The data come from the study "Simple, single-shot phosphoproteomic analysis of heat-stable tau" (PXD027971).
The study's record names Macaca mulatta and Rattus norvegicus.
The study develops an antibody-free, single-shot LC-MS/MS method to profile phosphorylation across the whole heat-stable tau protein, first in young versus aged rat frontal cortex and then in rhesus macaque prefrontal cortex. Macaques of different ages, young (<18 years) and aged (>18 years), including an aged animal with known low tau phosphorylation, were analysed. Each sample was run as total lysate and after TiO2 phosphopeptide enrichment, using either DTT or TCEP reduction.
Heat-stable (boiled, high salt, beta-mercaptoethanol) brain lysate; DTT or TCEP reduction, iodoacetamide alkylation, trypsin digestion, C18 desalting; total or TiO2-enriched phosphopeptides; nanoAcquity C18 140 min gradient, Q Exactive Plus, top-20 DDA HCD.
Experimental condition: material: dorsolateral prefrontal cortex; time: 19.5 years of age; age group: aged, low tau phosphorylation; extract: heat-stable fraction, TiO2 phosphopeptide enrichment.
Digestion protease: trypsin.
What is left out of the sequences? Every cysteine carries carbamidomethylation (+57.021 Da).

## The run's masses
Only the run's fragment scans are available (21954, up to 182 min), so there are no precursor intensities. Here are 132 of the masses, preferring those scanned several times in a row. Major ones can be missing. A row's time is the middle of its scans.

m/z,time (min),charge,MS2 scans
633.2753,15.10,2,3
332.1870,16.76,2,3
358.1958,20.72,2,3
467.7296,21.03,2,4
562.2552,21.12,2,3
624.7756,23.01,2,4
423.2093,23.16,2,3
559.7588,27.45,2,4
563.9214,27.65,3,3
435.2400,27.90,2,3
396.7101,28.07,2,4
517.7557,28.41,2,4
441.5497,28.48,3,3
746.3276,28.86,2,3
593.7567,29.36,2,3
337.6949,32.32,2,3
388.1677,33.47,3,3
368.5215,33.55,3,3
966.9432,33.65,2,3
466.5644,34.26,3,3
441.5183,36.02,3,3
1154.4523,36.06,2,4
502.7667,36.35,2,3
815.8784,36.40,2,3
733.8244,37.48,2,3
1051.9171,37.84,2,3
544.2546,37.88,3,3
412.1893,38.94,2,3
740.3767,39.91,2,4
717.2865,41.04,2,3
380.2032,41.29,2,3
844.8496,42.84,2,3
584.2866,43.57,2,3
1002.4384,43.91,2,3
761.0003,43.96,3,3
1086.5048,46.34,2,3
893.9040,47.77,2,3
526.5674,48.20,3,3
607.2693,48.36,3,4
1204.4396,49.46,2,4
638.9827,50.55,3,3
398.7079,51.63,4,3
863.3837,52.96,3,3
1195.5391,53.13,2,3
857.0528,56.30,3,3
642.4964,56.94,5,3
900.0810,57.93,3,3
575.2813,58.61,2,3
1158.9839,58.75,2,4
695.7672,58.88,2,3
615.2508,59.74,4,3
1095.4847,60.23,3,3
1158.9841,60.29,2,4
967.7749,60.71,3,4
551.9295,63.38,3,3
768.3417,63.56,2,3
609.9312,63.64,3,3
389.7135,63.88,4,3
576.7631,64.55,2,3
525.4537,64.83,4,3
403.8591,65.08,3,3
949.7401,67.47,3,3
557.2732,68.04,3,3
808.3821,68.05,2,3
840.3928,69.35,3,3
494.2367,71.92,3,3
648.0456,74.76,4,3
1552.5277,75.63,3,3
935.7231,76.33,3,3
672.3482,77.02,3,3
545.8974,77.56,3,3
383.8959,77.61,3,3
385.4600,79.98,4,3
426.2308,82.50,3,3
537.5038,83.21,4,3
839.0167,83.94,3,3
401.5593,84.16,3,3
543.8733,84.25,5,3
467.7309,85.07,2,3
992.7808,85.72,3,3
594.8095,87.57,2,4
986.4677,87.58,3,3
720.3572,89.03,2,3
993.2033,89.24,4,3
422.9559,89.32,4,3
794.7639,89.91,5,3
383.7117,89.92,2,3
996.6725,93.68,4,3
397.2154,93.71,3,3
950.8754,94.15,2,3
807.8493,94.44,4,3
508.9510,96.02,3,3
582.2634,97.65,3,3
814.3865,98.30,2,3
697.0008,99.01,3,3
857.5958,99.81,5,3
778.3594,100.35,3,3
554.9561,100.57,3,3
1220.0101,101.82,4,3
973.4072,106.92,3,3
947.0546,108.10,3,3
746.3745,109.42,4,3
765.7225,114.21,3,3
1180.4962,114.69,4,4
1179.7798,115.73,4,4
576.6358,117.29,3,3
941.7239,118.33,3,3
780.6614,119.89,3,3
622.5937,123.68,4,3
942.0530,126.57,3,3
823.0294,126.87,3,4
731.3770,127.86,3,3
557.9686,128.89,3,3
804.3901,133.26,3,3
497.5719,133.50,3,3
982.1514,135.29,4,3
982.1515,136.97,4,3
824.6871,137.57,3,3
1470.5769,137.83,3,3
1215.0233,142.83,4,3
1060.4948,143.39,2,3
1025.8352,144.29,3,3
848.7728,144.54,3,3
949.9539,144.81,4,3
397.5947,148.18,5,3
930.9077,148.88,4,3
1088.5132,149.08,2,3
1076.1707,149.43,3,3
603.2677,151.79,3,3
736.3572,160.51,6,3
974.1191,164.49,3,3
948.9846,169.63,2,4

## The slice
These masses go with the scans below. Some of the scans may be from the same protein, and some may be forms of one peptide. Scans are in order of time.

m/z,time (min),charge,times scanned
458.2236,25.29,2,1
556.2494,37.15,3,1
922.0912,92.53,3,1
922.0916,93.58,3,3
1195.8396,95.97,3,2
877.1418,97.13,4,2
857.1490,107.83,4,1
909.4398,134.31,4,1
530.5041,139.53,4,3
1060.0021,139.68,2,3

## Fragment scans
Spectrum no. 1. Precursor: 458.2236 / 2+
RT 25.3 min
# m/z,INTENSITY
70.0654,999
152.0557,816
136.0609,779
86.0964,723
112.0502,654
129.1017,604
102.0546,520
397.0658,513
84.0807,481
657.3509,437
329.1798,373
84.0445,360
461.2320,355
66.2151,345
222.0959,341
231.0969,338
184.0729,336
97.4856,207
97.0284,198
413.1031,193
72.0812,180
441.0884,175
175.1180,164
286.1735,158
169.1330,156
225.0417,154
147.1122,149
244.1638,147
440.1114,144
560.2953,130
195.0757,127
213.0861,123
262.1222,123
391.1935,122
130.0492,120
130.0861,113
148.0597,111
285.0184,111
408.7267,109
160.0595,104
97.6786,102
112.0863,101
Explained peaks: 147.1122: y1 +K, 461.2320: y4 +GEQ, 560.2953: y5 +V, 657.3509: y6 +P, 329.1798: y6 2+, 129.1017: y1-H2O, 130.0861: y1-NH3, 102.0546: a1, 231.0969: a2, 70.0654: imm(P), 72.0812: imm(V), 84.0445: imm(E-H2O), 84.0807: imm(K-NH3)
Proposed sequence: EEPVGEQK
Match probability: 98%
Not ruled out: none found

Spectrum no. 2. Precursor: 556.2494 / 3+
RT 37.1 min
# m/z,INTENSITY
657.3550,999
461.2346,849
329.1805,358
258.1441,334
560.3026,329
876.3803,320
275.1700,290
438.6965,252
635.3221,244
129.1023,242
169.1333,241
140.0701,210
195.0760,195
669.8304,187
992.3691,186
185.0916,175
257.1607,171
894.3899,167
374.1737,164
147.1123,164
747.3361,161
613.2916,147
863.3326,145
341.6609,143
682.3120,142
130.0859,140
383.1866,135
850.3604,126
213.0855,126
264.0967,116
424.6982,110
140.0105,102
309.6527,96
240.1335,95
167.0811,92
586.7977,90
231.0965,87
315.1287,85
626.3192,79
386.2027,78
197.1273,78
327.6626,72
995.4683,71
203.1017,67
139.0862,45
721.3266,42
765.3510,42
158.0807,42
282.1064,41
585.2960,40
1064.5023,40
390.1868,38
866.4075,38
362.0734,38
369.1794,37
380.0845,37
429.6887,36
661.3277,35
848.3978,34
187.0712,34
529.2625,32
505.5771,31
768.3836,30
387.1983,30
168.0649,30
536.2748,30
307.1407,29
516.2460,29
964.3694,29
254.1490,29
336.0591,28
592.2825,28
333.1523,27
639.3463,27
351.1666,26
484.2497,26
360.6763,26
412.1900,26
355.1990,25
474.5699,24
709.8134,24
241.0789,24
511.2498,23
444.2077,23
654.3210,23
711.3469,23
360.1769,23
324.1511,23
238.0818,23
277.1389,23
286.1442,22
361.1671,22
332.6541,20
Against scan 1, the neutral mass is about 751.29 Da heavier. Recurring here: that scan's y1, y4, y5, y6 and y6 2+.
Explained peaks: 147.1123: y1 +K, 275.1700: y2 +Q, 461.2346: y4 +GE, 560.3026: y5 +V, 657.3550: y6 +P, 329.1805: y6 2+, 536.2748: y9 2+ +REE, 586.7977: y10 2+ +T, 635.3221: y11 2+ +P, 231.0965: b2 +ET, 129.1023: y1-H2O, 130.0859: y1-NH3, 257.1607: y2-H2O, 258.1441: y2-NH3, 386.2027: y3-H2O, 444.2077: y4-NH3, 639.3463: y6-H2O, 768.3836: y7-H2O, 626.3192: y11-H2O 2+, 669.8304: y12-H3PO4 2+, 709.8134: y12-H2O 2+, 213.0855: b2-H2O, 380.0845: b3-H2O, 654.3210: b6-H3PO4, 327.6626: b6-H3PO4 2+, 863.3326: b7-H2O, 992.3691: b8-H2O, 203.1017: a2, 169.1333: int. PV-CO, 187.0712: int. GE, 197.1273: int. PV, 254.1490: int. PVG, 315.1287: int. GEQ, 387.1983: int. TRE, 484.2497: int. PTRE, 511.2498: int. PVGEQ, 613.2916: int. PTREE
Proposed sequence: ETS(ph)PTREEPVGEQK
Match probability: 98%
Not ruled out: none found

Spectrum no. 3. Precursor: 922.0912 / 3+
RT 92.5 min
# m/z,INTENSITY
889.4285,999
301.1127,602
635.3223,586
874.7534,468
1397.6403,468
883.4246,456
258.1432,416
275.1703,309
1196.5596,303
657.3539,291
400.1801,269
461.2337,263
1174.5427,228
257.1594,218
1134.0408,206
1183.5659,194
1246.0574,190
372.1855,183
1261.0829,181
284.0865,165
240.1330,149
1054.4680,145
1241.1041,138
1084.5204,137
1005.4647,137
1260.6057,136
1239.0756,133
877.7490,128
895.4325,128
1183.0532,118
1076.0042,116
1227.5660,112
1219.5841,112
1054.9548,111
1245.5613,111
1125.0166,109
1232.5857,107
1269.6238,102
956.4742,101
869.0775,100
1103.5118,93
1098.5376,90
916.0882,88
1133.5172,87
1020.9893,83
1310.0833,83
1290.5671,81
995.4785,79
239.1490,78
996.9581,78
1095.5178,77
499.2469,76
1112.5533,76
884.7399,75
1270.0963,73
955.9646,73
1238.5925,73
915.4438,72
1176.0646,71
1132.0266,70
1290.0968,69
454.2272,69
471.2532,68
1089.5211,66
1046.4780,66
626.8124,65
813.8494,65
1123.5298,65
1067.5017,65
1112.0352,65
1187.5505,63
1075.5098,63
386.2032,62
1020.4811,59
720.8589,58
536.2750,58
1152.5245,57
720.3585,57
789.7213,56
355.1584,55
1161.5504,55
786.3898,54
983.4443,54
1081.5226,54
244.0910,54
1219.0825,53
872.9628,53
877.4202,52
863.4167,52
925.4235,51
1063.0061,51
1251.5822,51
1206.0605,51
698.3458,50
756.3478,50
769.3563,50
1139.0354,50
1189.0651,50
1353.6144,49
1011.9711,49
Against scan 2, this peptide measures about 1097.53 Da heavier. Shared peaks include scan 2's y2, y4, y6, y9 2+ and y11 2+.
Explained peaks: 275.1703: y2 +QK, 461.2337: y4 +GE, 657.3539: y6 +PV, 786.3898: y7 +E, 915.4438: y8 +E, 536.2750: y9 2+ +R, 1269.6238: y11 +PT, 635.3223: y11 2+, 769.3563: y13 2+ +TS(ph), 1133.5172: y18 2+, 1183.0532: y19 2+ +V, 1232.5857: y20 2+ +V, 1290.0968: y21 2+ +D, 301.1127: b3 +GQD, 400.1801: b4 +V, 499.2469: b5 +V, 756.3478: b7 +QE, 1098.5376: b9 +WR, 1227.5660: b10 +E, 925.4235: b15 2+, 1054.4680: b17 2+ +EE, 1152.5245: b19 2+ +PV, 1245.5613: b21 2+ +GE, 257.1594: y2-H2O, 258.1432: y2-NH3, 386.2032: y3-H2O, 626.8124: y11-NH3 2+, 720.3585: y13-H3PO4 2+, 955.9646: y16-H3PO4 2+, 1020.4811: y17-H3PO4 2+, 1084.5204: y18-H3PO4 2+, 1125.0166: y18-NH3 2+, 1134.0408: y19-H3PO4 2+, 1174.5427: y19-NH3 2+, 1241.1041: y21-H3PO4 2+, 284.0865: b3-NH3, 1081.5226: b9-NH3, 1397.6403: b12-H3PO4, 1005.4647: b17-H3PO4 2+, 1103.5118: b19-H3PO4 2+, 1132.0266: b20-H3PO4 2+, 1196.5596: b21-H3PO4 2+, 1260.6057: b22-H3PO4 2+, 372.1855: a4, 471.2532: a5, 889.4285: precursor-H3PO4 3+, 916.0882: precursor-H2O 3+, 244.0910: int. QD, 720.8589: y13-H3PO4 2+ iso1, 956.4742: y16-H3PO4 2+ iso1, 1020.9893: y17-H3PO4 2+ iso1, 1246.0574: b21 2+ iso1
Proposed sequence: GQDVVQEWRETS(ph)PTREEPVGEQK
Match probability: 80%
Not ruled out: GQDVVQEWRET(ph)SPTREEPVGEQK, 15%

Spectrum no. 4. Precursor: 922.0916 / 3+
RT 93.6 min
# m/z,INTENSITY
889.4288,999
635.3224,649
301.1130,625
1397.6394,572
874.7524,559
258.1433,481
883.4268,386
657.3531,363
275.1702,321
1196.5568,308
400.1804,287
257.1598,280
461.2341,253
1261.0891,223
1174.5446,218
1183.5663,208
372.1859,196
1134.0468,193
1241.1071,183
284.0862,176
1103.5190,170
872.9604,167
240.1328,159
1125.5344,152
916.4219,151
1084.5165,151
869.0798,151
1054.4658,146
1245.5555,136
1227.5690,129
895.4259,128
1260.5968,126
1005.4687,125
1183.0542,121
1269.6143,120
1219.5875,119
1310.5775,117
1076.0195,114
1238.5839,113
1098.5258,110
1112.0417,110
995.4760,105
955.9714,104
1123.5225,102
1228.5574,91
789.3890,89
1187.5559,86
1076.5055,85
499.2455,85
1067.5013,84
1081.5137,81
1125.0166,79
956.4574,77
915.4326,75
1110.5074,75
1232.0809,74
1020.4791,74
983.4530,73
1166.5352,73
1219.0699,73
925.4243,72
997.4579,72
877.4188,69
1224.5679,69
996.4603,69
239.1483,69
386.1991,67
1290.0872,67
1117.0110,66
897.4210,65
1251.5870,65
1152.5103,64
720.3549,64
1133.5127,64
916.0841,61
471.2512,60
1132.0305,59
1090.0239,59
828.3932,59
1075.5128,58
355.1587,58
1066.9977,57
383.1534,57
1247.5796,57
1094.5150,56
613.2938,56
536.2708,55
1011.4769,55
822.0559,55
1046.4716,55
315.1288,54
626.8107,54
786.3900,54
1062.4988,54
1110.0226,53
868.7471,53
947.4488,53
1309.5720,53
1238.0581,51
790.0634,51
Relative to scan 2, this peptide measures about 1097.53 Da heavier. Recurring here: scan 2's y2, y4, y6, y9 2+ and y11 2+.
Explained peaks: 275.1702: y2 +QK, 461.2341: y4 +GE, 657.3531: y6 +PV, 786.3900: y7 +E, 915.4326: y8 +E, 536.2708: y9 2+ +R, 635.3224: y11 2+ +PT, 1133.5127: y18 2+, 1183.0542: y19 2+ +V, 822.0559: y20 3+ +V, 1290.0872: y21 2+ +D, 301.1130: b3 +GQD, 400.1804: b4 +V, 499.2455: b5 +V, 1098.5258: b9, 1227.5690: b10 +E, 1054.4658: b17 2+, 1152.5103: b19 2+ +PV, 1245.5555: b21 2+ +GE, 1309.5720: b22 2+ +Q, 257.1598: y2-H2O, 258.1433: y2-NH3, 386.1991: y3-H2O, 897.4210: y8-H2O, 626.8107: y11-NH3 2+, 720.3549: y13-H3PO4 2+, 955.9714: y16-H3PO4 2+, 1020.4791: y17-H3PO4 2+, 1084.5165: y18-H3PO4 2+, 1134.0468: y19-H3PO4 2+, 1241.1071: y21-H3PO4 2+, 284.0862: b3-NH3, 383.1534: b4-NH3, 1081.5137: b9-NH3, 1397.6394: b12-H3PO4, 1005.4687: b17-H3PO4 2+, 1103.5190: b19-H3PO4 2+, 1132.0305: b20-H3PO4 2+, 1196.5568: b21-H3PO4 2+, 1260.5968: b22-H3PO4 2+, 372.1859: a4, 471.2512: a5, 889.4288: precursor-H3PO4 3+, 916.0841: precursor-H2O 3+, 916.4219: precursor-NH3 3+, 315.1288: int. GEQ, 613.2938: int. PTREE, 1183.5663: y19 2+ iso1, 1261.0891: b22-H3PO4 2+ iso1
Proposed sequence: GQDVVQEWRETS(ph)PTREEPVGEQK
Match probability: 80%
Not ruled out: GQDVVQEWRET(ph)SPTREEPVGEQK, 15%

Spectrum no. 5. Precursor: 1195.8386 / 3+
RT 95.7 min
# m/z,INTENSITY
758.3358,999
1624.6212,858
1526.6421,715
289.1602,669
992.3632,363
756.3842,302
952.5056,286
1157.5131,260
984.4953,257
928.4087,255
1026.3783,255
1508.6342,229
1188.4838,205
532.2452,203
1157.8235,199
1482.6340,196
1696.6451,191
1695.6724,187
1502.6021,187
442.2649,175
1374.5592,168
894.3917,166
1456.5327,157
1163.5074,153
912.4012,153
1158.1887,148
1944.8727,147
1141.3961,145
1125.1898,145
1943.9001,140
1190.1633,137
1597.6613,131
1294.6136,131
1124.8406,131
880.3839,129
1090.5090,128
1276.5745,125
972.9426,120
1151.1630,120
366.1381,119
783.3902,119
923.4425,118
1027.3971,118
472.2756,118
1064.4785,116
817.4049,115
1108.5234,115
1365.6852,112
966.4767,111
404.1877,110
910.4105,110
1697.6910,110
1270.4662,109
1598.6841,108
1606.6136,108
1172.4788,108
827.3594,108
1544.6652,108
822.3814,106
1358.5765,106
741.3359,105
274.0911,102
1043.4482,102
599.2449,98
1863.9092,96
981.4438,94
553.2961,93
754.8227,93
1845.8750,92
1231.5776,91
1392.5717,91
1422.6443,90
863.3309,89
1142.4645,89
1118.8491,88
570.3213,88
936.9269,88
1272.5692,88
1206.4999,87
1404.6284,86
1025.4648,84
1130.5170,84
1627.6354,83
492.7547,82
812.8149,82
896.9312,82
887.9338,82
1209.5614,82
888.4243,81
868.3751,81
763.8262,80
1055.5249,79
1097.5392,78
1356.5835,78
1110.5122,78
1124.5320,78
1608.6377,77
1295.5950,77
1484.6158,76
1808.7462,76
Explained peaks: 289.1602: y2 +NR, 404.1877: y3 +D, 532.2452: y4 +Q, 758.3358: y6 +PE, 1026.3783: y8 +TS(ph), 1270.4662: y10 +ED, 1456.5327: y11 +W, 1624.6212: y13 +PA, 812.8149: y13 2+, 1695.6724: y14 +A, 1808.7462: y15 +L, 1206.4999: b10, 1392.5717: b12 +GE, 981.4438: b17 2+, 827.3594: y7-H3PO4, 928.4087: y8-H3PO4, 1043.4482: y9-H3PO4, 1172.4788: y10-H3PO4, 1526.6421: y13-H3PO4, 1606.6136: y13-H2O, 763.8262: y13-H3PO4 2+, 863.3309: b7-H2O, 912.4012: b8-H3PO4, 992.3632: b8-H2O, 1108.5234: b10-H3PO4, 1188.4838: b10-H2O, 1374.5592: b12-H2O, 1422.6443: b13-H3PO4, 1502.6021: b13-H2O, 880.3839: b15-H2O 2+, 896.9312: b16-H3PO4 2+, 936.9269: b16-H2O 2+, 1863.9092: b17-H3PO4, 1944.8727: b17-NH3, 1231.5776: b22-H3PO4 2+, 1697.6910: b29-NH3 2+, 1190.1633: precursor-NH3 3+, 442.2649: int. KELA, 599.2449: int. PAWED
Proposed sequence: ETS(ph)PTREEPVGEQKELAPAWEDTS(ph)PEQDNR
Match probability: 70%
Not ruled out: ET(ph)SPTREEPVGEQKELAPAWEDTS(ph)PEQDNR, 15%; ETSPT(ph)REEPVGEQKELAPAWEDTS(ph)PEQDNR, 10%

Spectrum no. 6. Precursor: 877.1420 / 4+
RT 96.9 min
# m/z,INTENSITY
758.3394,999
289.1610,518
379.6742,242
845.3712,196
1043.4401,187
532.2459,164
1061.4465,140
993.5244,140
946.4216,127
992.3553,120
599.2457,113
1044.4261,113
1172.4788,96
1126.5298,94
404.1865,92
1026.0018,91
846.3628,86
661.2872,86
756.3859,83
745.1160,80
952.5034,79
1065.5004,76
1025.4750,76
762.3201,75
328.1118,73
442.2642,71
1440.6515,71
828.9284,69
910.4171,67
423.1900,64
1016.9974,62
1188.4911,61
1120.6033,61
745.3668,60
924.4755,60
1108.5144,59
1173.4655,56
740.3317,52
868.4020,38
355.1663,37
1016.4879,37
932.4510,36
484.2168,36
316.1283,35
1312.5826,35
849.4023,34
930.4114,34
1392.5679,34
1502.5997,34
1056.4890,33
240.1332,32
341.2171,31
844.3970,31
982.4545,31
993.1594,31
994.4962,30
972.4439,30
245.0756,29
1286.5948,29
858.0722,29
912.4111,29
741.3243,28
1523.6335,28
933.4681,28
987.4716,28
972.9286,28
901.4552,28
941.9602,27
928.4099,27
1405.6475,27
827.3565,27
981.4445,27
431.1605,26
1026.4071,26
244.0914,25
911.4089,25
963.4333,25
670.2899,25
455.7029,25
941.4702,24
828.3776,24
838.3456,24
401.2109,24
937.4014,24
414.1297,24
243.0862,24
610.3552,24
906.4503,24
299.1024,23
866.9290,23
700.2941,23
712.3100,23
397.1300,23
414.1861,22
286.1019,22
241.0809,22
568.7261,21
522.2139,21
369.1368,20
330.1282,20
Explained peaks: 289.1610: y2 +NR, 404.1865: y3 +D, 532.2459: y4 +Q, 661.2872: y5 +E, 758.3394: y6 +P, 379.6742: y6 2+, 845.3712: y7 +S, 423.1900: y7 2+, 946.4216: y8 +T, 1061.4465: y9 +D, 1392.5679: b12, 981.4445: b17 2+, 740.3317: y6-H2O, 827.3565: y7-H2O, 414.1861: y7-H2O 2+, 928.4099: y8-H2O, 1043.4401: y9-H2O, 1044.4261: y9-NH3, 1172.4788: y10-H2O, 1173.4655: y10-NH3, 912.4111: b8-H3PO4, 1108.5144: b10-H3PO4, 1188.4911: b10-H2O, 1502.5997: b13-H2O, 932.4510: b17-H3PO4 2+, 972.4439: b17-H2O 2+, 972.9286: b17-NH3 2+, 1056.4890: b19-H2O 2+, 240.1332: int. APA, 244.0914: int. QD, 245.0756: int. ED, 316.1283: int. WE, 442.2642: int. KELA, 484.2168: int. PAWE, 599.2457: int. PAWED, 700.2941: int. PAWEDT
Proposed sequence: ETS(ph)PTREEPVGEQKELAPAWEDTSPEQDNR
Match probability: 70%
Not ruled out: ET(ph)SPTREEPVGEQKELAPAWEDTSPEQDNR, 10%; ETSPT(ph)REEPVGEQKELAPAWEDTSPEQDNR, 10%

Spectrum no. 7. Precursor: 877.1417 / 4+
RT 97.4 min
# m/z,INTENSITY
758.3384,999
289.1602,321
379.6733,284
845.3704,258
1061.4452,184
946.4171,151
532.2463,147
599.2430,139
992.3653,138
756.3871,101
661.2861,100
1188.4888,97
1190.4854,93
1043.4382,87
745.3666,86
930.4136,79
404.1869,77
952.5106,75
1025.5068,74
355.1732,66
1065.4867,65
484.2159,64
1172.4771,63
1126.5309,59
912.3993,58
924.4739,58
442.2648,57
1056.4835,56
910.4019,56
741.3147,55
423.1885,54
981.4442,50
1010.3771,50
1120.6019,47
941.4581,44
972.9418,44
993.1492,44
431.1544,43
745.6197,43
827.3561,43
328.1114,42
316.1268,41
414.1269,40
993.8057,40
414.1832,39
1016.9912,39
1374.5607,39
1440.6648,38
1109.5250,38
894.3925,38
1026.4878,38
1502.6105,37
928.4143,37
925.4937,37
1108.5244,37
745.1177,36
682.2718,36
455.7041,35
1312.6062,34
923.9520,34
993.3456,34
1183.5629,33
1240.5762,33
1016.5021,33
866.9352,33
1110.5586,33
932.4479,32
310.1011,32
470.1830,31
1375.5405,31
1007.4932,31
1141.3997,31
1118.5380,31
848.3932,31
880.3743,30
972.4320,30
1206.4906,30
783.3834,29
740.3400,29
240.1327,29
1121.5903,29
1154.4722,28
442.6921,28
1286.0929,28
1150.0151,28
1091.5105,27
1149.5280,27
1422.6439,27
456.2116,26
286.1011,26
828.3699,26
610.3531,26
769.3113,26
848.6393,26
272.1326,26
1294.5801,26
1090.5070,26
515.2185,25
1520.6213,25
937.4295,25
Explained peaks: 289.1602: y2 +NR, 404.1869: y3 +D, 532.2463: y4 +Q, 661.2861: y5 +E, 758.3384: y6 +P, 379.6733: y6 2+, 845.3704: y7 +S, 423.1885: y7 2+, 946.4171: y8 +T, 1061.4452: y9 +D, 1190.4854: y10 +E, 1010.3771: b8, 1206.4906: b10 +PV, 1520.6213: b13 +GEQ, 981.4442: b17 2+, 1065.4867: b19 2+ +PA, 272.1326: y2-NH3, 515.2185: y4-NH3, 741.3147: y6-NH3, 827.3561: y7-H2O, 414.1832: y7-H2O 2+, 928.4143: y8-H2O, 1043.4382: y9-H2O, 1172.4771: y10-H2O, 912.3993: b8-H3PO4, 992.3653: b8-H2O, 993.3456: b8-NH3, 1108.5244: b10-H3PO4, 1188.4888: b10-H2O, 1294.5801: b12-H3PO4, 1374.5607: b12-H2O, 1375.5405: b12-NH3, 1422.6439: b13-H3PO4, 1502.6105: b13-H2O, 880.3743: b15-H2O 2+, 932.4479: b17-H3PO4 2+, 972.4320: b17-H2O 2+, 1016.5021: b19-H3PO4 2+, 1056.4835: b19-H2O 2+, 1149.5280: b20-H2O 2+, 1150.0151: b20-NH3 2+, 240.1327: int. APA, 316.1268: int. WE, 355.1732: int. PAW, 431.1544: int. WED, 442.2648: int. KELA, 470.1830: int. PEQD, 484.2159: int. PAWE, 599.2430: int. PAWED, 972.9418: b17-H2O 2+ iso1, 1109.5250: b10-H3PO4 iso1
Proposed sequence: ETS(ph)PTREEPVGEQKELAPAWEDTSPEQDNR
Match probability: 75%
Not ruled out: ET(ph)SPTREEPVGEQKELAPAWEDTSPEQDNR, 10%; ETSPT(ph)REEPVGEQKELAPAWEDTSPEQDNR, 10%

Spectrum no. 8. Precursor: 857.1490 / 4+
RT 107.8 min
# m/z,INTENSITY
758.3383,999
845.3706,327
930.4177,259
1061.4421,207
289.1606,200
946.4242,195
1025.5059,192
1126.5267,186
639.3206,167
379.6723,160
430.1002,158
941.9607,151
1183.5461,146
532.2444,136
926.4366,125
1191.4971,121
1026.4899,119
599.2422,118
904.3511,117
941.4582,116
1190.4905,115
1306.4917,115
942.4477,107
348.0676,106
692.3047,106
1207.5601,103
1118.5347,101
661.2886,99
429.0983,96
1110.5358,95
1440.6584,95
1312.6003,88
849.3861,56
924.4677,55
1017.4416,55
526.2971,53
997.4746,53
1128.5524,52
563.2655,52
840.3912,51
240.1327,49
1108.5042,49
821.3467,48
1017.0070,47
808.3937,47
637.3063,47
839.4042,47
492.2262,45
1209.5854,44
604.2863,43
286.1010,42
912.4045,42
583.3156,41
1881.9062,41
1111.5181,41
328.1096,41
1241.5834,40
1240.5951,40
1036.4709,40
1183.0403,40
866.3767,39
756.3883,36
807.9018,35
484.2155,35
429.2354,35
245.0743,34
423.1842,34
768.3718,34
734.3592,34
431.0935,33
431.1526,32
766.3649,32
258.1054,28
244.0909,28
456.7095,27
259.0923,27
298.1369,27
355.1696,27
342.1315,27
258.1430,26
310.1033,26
Explained peaks: 289.1606: y2 +NR, 532.2444: y4 +QD, 661.2886: y5 +E, 758.3383: y6 +P, 379.6723: y6 2+, 845.3706: y7 +S, 423.1842: y7 2+, 946.4242: y8 +T, 1061.4421: y9 +D, 1190.4905: y10 +E, 930.4177: b8, 1126.5267: b10 +PV, 1183.5461: b11 +G, 1312.6003: b12 +E, 1440.6584: b13 +Q, 849.3861: b15 2+ +KE, 604.2863: b16 3+ +L, 1881.9062: b17 +A, 941.4582: b17 2+, 1025.5059: b19 2+ +PA, 1118.5347: b20 2+ +W, 1183.0403: b21 2+ +E, 1240.5951: b22 2+ +D, 912.4045: b8-H2O, 456.7095: b8-H2O 2+, 1108.5042: b10-H2O, 840.3912: b15-H2O 2+, 1017.0070: b19-NH3 2+, 240.1327: int. APA, 244.0909: int. QD, 245.0743: int. ED, 258.1054: int. EQ, 258.1430: int. KE, 259.0923: int. EE, 431.1526: int. WED, 484.2155: int. PAWE, 599.2422: int. PAWED, 941.9607: b17 2+ iso1, 1191.4971: y10 iso1
Proposed sequence: ETSPTREEPVGEQKELAPAWEDTSPEQDNR
Match probability: 99%
Not ruled out: none found

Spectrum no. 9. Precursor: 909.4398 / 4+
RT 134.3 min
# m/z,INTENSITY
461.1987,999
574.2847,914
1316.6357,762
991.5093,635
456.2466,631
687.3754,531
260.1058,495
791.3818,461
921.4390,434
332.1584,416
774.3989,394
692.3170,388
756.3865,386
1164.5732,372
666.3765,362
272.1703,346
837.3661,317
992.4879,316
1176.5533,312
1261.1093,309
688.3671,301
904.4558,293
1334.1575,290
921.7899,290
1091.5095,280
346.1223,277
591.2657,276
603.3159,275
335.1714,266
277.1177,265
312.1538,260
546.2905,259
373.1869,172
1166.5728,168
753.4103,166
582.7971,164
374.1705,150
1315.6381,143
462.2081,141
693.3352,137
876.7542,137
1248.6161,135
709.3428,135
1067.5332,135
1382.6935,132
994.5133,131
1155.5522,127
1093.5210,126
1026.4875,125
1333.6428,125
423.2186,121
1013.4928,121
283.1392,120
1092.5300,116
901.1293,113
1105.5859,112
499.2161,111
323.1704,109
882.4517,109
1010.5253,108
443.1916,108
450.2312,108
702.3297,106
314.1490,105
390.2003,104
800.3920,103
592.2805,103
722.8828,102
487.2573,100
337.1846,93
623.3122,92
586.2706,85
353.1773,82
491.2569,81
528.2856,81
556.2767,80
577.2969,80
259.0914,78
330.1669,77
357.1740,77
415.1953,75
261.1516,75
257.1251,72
Explained peaks: 456.2466: y4, 666.3765: y6 +PI, 753.4103: y7 +S, 882.4517: y8 +E, 1010.5253: y9 +Q, 1067.5332: y10 +G, 1164.5732: y11 +P, 582.7971: y11 2+, 1166.5728: y22 2+, 332.1584: b3 +SPF, 461.1987: b4 +E, 574.2847: b5 +I, 687.3754: b6 +I, 774.3989: b7 +S, 992.4879: y9-H2O, 1333.6428: y26-H3PO4 2+, 314.1490: b3-H2O, 443.1916: b4-H2O, 556.2767: b5-H2O, 756.3865: b7-H2O, 546.2905: a5, 283.1392: int. PGQ, 353.1773: int. SPPA, 374.1705: int. PFE, 390.2003: int. FEI, 423.2186: int. PIPD
Proposed sequence: SPFEIISPPAS(ph)PPEM(ox)VGQRVPSAPGQESPIPDPK
Match probability: 85%
Not ruled out: none found

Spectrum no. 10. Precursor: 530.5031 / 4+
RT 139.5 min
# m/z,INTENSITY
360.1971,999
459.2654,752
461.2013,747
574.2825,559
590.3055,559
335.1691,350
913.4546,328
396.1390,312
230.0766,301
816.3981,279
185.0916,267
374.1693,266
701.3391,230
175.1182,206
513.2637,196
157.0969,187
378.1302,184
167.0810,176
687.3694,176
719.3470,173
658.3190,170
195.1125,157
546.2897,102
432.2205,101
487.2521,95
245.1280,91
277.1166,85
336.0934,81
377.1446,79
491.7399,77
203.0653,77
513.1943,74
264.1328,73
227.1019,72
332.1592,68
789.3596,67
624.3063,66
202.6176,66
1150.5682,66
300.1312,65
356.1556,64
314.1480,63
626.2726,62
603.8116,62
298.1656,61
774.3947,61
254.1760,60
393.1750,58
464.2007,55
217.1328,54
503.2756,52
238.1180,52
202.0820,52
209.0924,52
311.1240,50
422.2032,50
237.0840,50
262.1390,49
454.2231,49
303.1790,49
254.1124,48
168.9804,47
Relative to scan 9, the neutral mass is about 1515.75 Da lighter. Shared peaks include that scan's b3, b4, b5, b6 and b7.
Explained peaks: 175.1182: y1 +R, 303.1790: y2 +Q, 360.1971: y3 +G, 459.2654: y4 +V, 590.3055: y5 +M, 719.3470: y6 +E, 816.3981: y7 +P, 913.4546: y8 +P, 185.0916: b2 +SP, 332.1592: b3 +F, 461.2013: b4 +E, 574.2825: b5 +I, 687.3694: b6 +I, 774.3947: b7 +S, 701.3391: y6-H2O, 491.7399: y9-H3PO4 2+, 1150.5682: y11-H3PO4, 624.3063: y12-H3PO4 2+, 167.0810: b2-H2O, 314.1480: b3-H2O, 157.0969: a2, 546.2897: a5, 195.1125: int. PP, 209.0924: int. PE-H2O, 217.1328: int. PF-CO, 227.1019: int. PE, 245.1280: int. PF, 277.1166: int. FE, 336.0934: int. PAS(ph), 374.1693: int. PFE, 487.2521: int. PFEI
Proposed sequence: SPFEIISPPAS(ph)PPEMVGQR
Match probability: 98%
Not ruled out: none found

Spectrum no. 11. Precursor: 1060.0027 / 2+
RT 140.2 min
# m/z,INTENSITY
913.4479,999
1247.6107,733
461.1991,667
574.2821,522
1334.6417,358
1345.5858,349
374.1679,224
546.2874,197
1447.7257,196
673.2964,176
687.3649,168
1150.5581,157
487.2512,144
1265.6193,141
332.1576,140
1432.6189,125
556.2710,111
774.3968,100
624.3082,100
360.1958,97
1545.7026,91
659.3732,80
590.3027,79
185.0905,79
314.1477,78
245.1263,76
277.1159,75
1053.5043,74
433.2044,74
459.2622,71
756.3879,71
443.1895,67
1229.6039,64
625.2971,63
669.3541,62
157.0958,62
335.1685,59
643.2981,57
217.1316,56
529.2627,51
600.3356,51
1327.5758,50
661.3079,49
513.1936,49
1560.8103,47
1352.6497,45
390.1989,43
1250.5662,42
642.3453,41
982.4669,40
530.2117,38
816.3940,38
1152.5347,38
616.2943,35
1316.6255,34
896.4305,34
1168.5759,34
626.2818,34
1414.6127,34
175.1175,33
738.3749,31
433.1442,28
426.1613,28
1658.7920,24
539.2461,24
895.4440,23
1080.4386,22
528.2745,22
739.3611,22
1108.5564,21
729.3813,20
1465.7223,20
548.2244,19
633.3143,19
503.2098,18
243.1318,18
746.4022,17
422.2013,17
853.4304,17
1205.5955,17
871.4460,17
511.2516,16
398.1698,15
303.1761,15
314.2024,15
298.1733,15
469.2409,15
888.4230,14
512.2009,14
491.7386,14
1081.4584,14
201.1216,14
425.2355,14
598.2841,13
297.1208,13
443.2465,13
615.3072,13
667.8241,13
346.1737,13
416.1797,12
Same neutral mass as scan 10, at another charge. Shared peaks include scan 10's b7, y1, y2, y3, y4, y5, y7 and y8.
Explained peaks: 175.1175: y1 +R, 303.1761: y2 +Q, 360.1958: y3 +G, 459.2622: y4 +V, 590.3027: y5 +M, 816.3940: y7 +PE, 913.4479: y8 +P, 1080.4386: y9 +S(ph), 1345.5858: y12 +PPA, 673.2964: y12 2+, 1432.6189: y13 +S, 1545.7026: y14 +I, 1658.7920: y15 +I, 185.0905: b2 +SP, 332.1576: b3 +F, 461.1991: b4 +E, 574.2821: b5 +I, 687.3649: b6 +I, 774.3968: b7 +S, 871.4460: b8 +P, 895.4440: y8-H2O, 982.4669: y9-H3PO4, 491.7386: y9-H3PO4 2+, 1053.5043: y10-H3PO4, 1150.5581: y11-H3PO4, 1247.6107: y12-H3PO4, 1327.5758: y12-H2O, 624.3082: y12-H3PO4 2+, 1334.6417: y13-H3PO4, 1414.6127: y13-H2O, 667.8241: y13-H3PO4 2+, 1447.7257: y14-H3PO4, 1560.8103: y15-H3PO4, 314.1477: b3-H2O, 443.1895: b4-H2O, 556.2710: b5-H2O, 669.3541: b6-H2O, 756.3879: b7-H2O, 853.4304: b8-H2O, 1108.5564: b11-H3PO4, 157.0958: a2, 433.2044: a4, 546.2874: a5, 659.3732: a6, 746.4022: a7, 201.1216: int. IS, 217.1316: int. PF-CO, 243.1318: int. EI, 245.1263: int. PF, 277.1159: int. FE, 298.1733: int. ISP, 314.2024: int. IIS, 374.1679: int. PFE, 390.1989: int. FEI, 433.1442: int. PPAS(ph), 443.2465: int. EIIS, 487.2512: int. PFEI, 600.3356: int. PFEII
Proposed sequence: SPFEIISPPAS(ph)PPEMVGQR
Match probability: 99%
Not ruled out: none found

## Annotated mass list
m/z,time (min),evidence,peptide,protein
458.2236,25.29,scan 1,EEPVGEQK,Microtubule associated protein 1A (G7MX09)
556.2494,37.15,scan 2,ETS(ph)PTREEPVGEQK,Microtubule associated protein 1A (G7MX09)
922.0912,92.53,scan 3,GQDVVQEWRETS(ph)PTREEPVGEQK (site uncertain),Microtubule associated protein 1A (G7MX09)
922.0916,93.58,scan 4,GQDVVQEWRETS(ph)PTREEPVGEQK (site uncertain),Microtubule associated protein 1A (G7MX09)
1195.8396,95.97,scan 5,ETS(ph)PTREEPVGEQKELAPAWEDTS(ph)PEQDNR (site uncertain),Microtubule associated protein 1A (G7MX09)
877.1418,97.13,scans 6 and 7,ETS(ph)PTREEPVGEQKELAPAWEDTSPEQDNR (site uncertain),Microtubule associated protein 1A (G7MX09)
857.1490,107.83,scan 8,ETSPTREEPVGEQKELAPAWEDTSPEQDNR,Microtubule associated protein 1A (G7MX09)
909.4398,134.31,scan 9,SPFEIISPPAS(ph)PPEM(ox)VGQRVPSAPGQESPIPDPK,Microtubule associated protein 1A (G7MX09)
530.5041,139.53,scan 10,SPFEIISPPAS(ph)PPEMVGQR,Microtubule associated protein 1A (G7MX09)
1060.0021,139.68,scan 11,SPFEIISPPAS(ph)PPEMVGQR,Microtubule associated protein 1A (G7MX09)

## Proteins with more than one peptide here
- Scans 1, 2, 3, 4, 5, 6, 7, 8, 9, 10 and 11: 6 peptides of Microtubule associated protein 1A (EGK_17426, G7MX09). These scans cover residues 1924-1962 and 2072-2105 of its 2992 residues.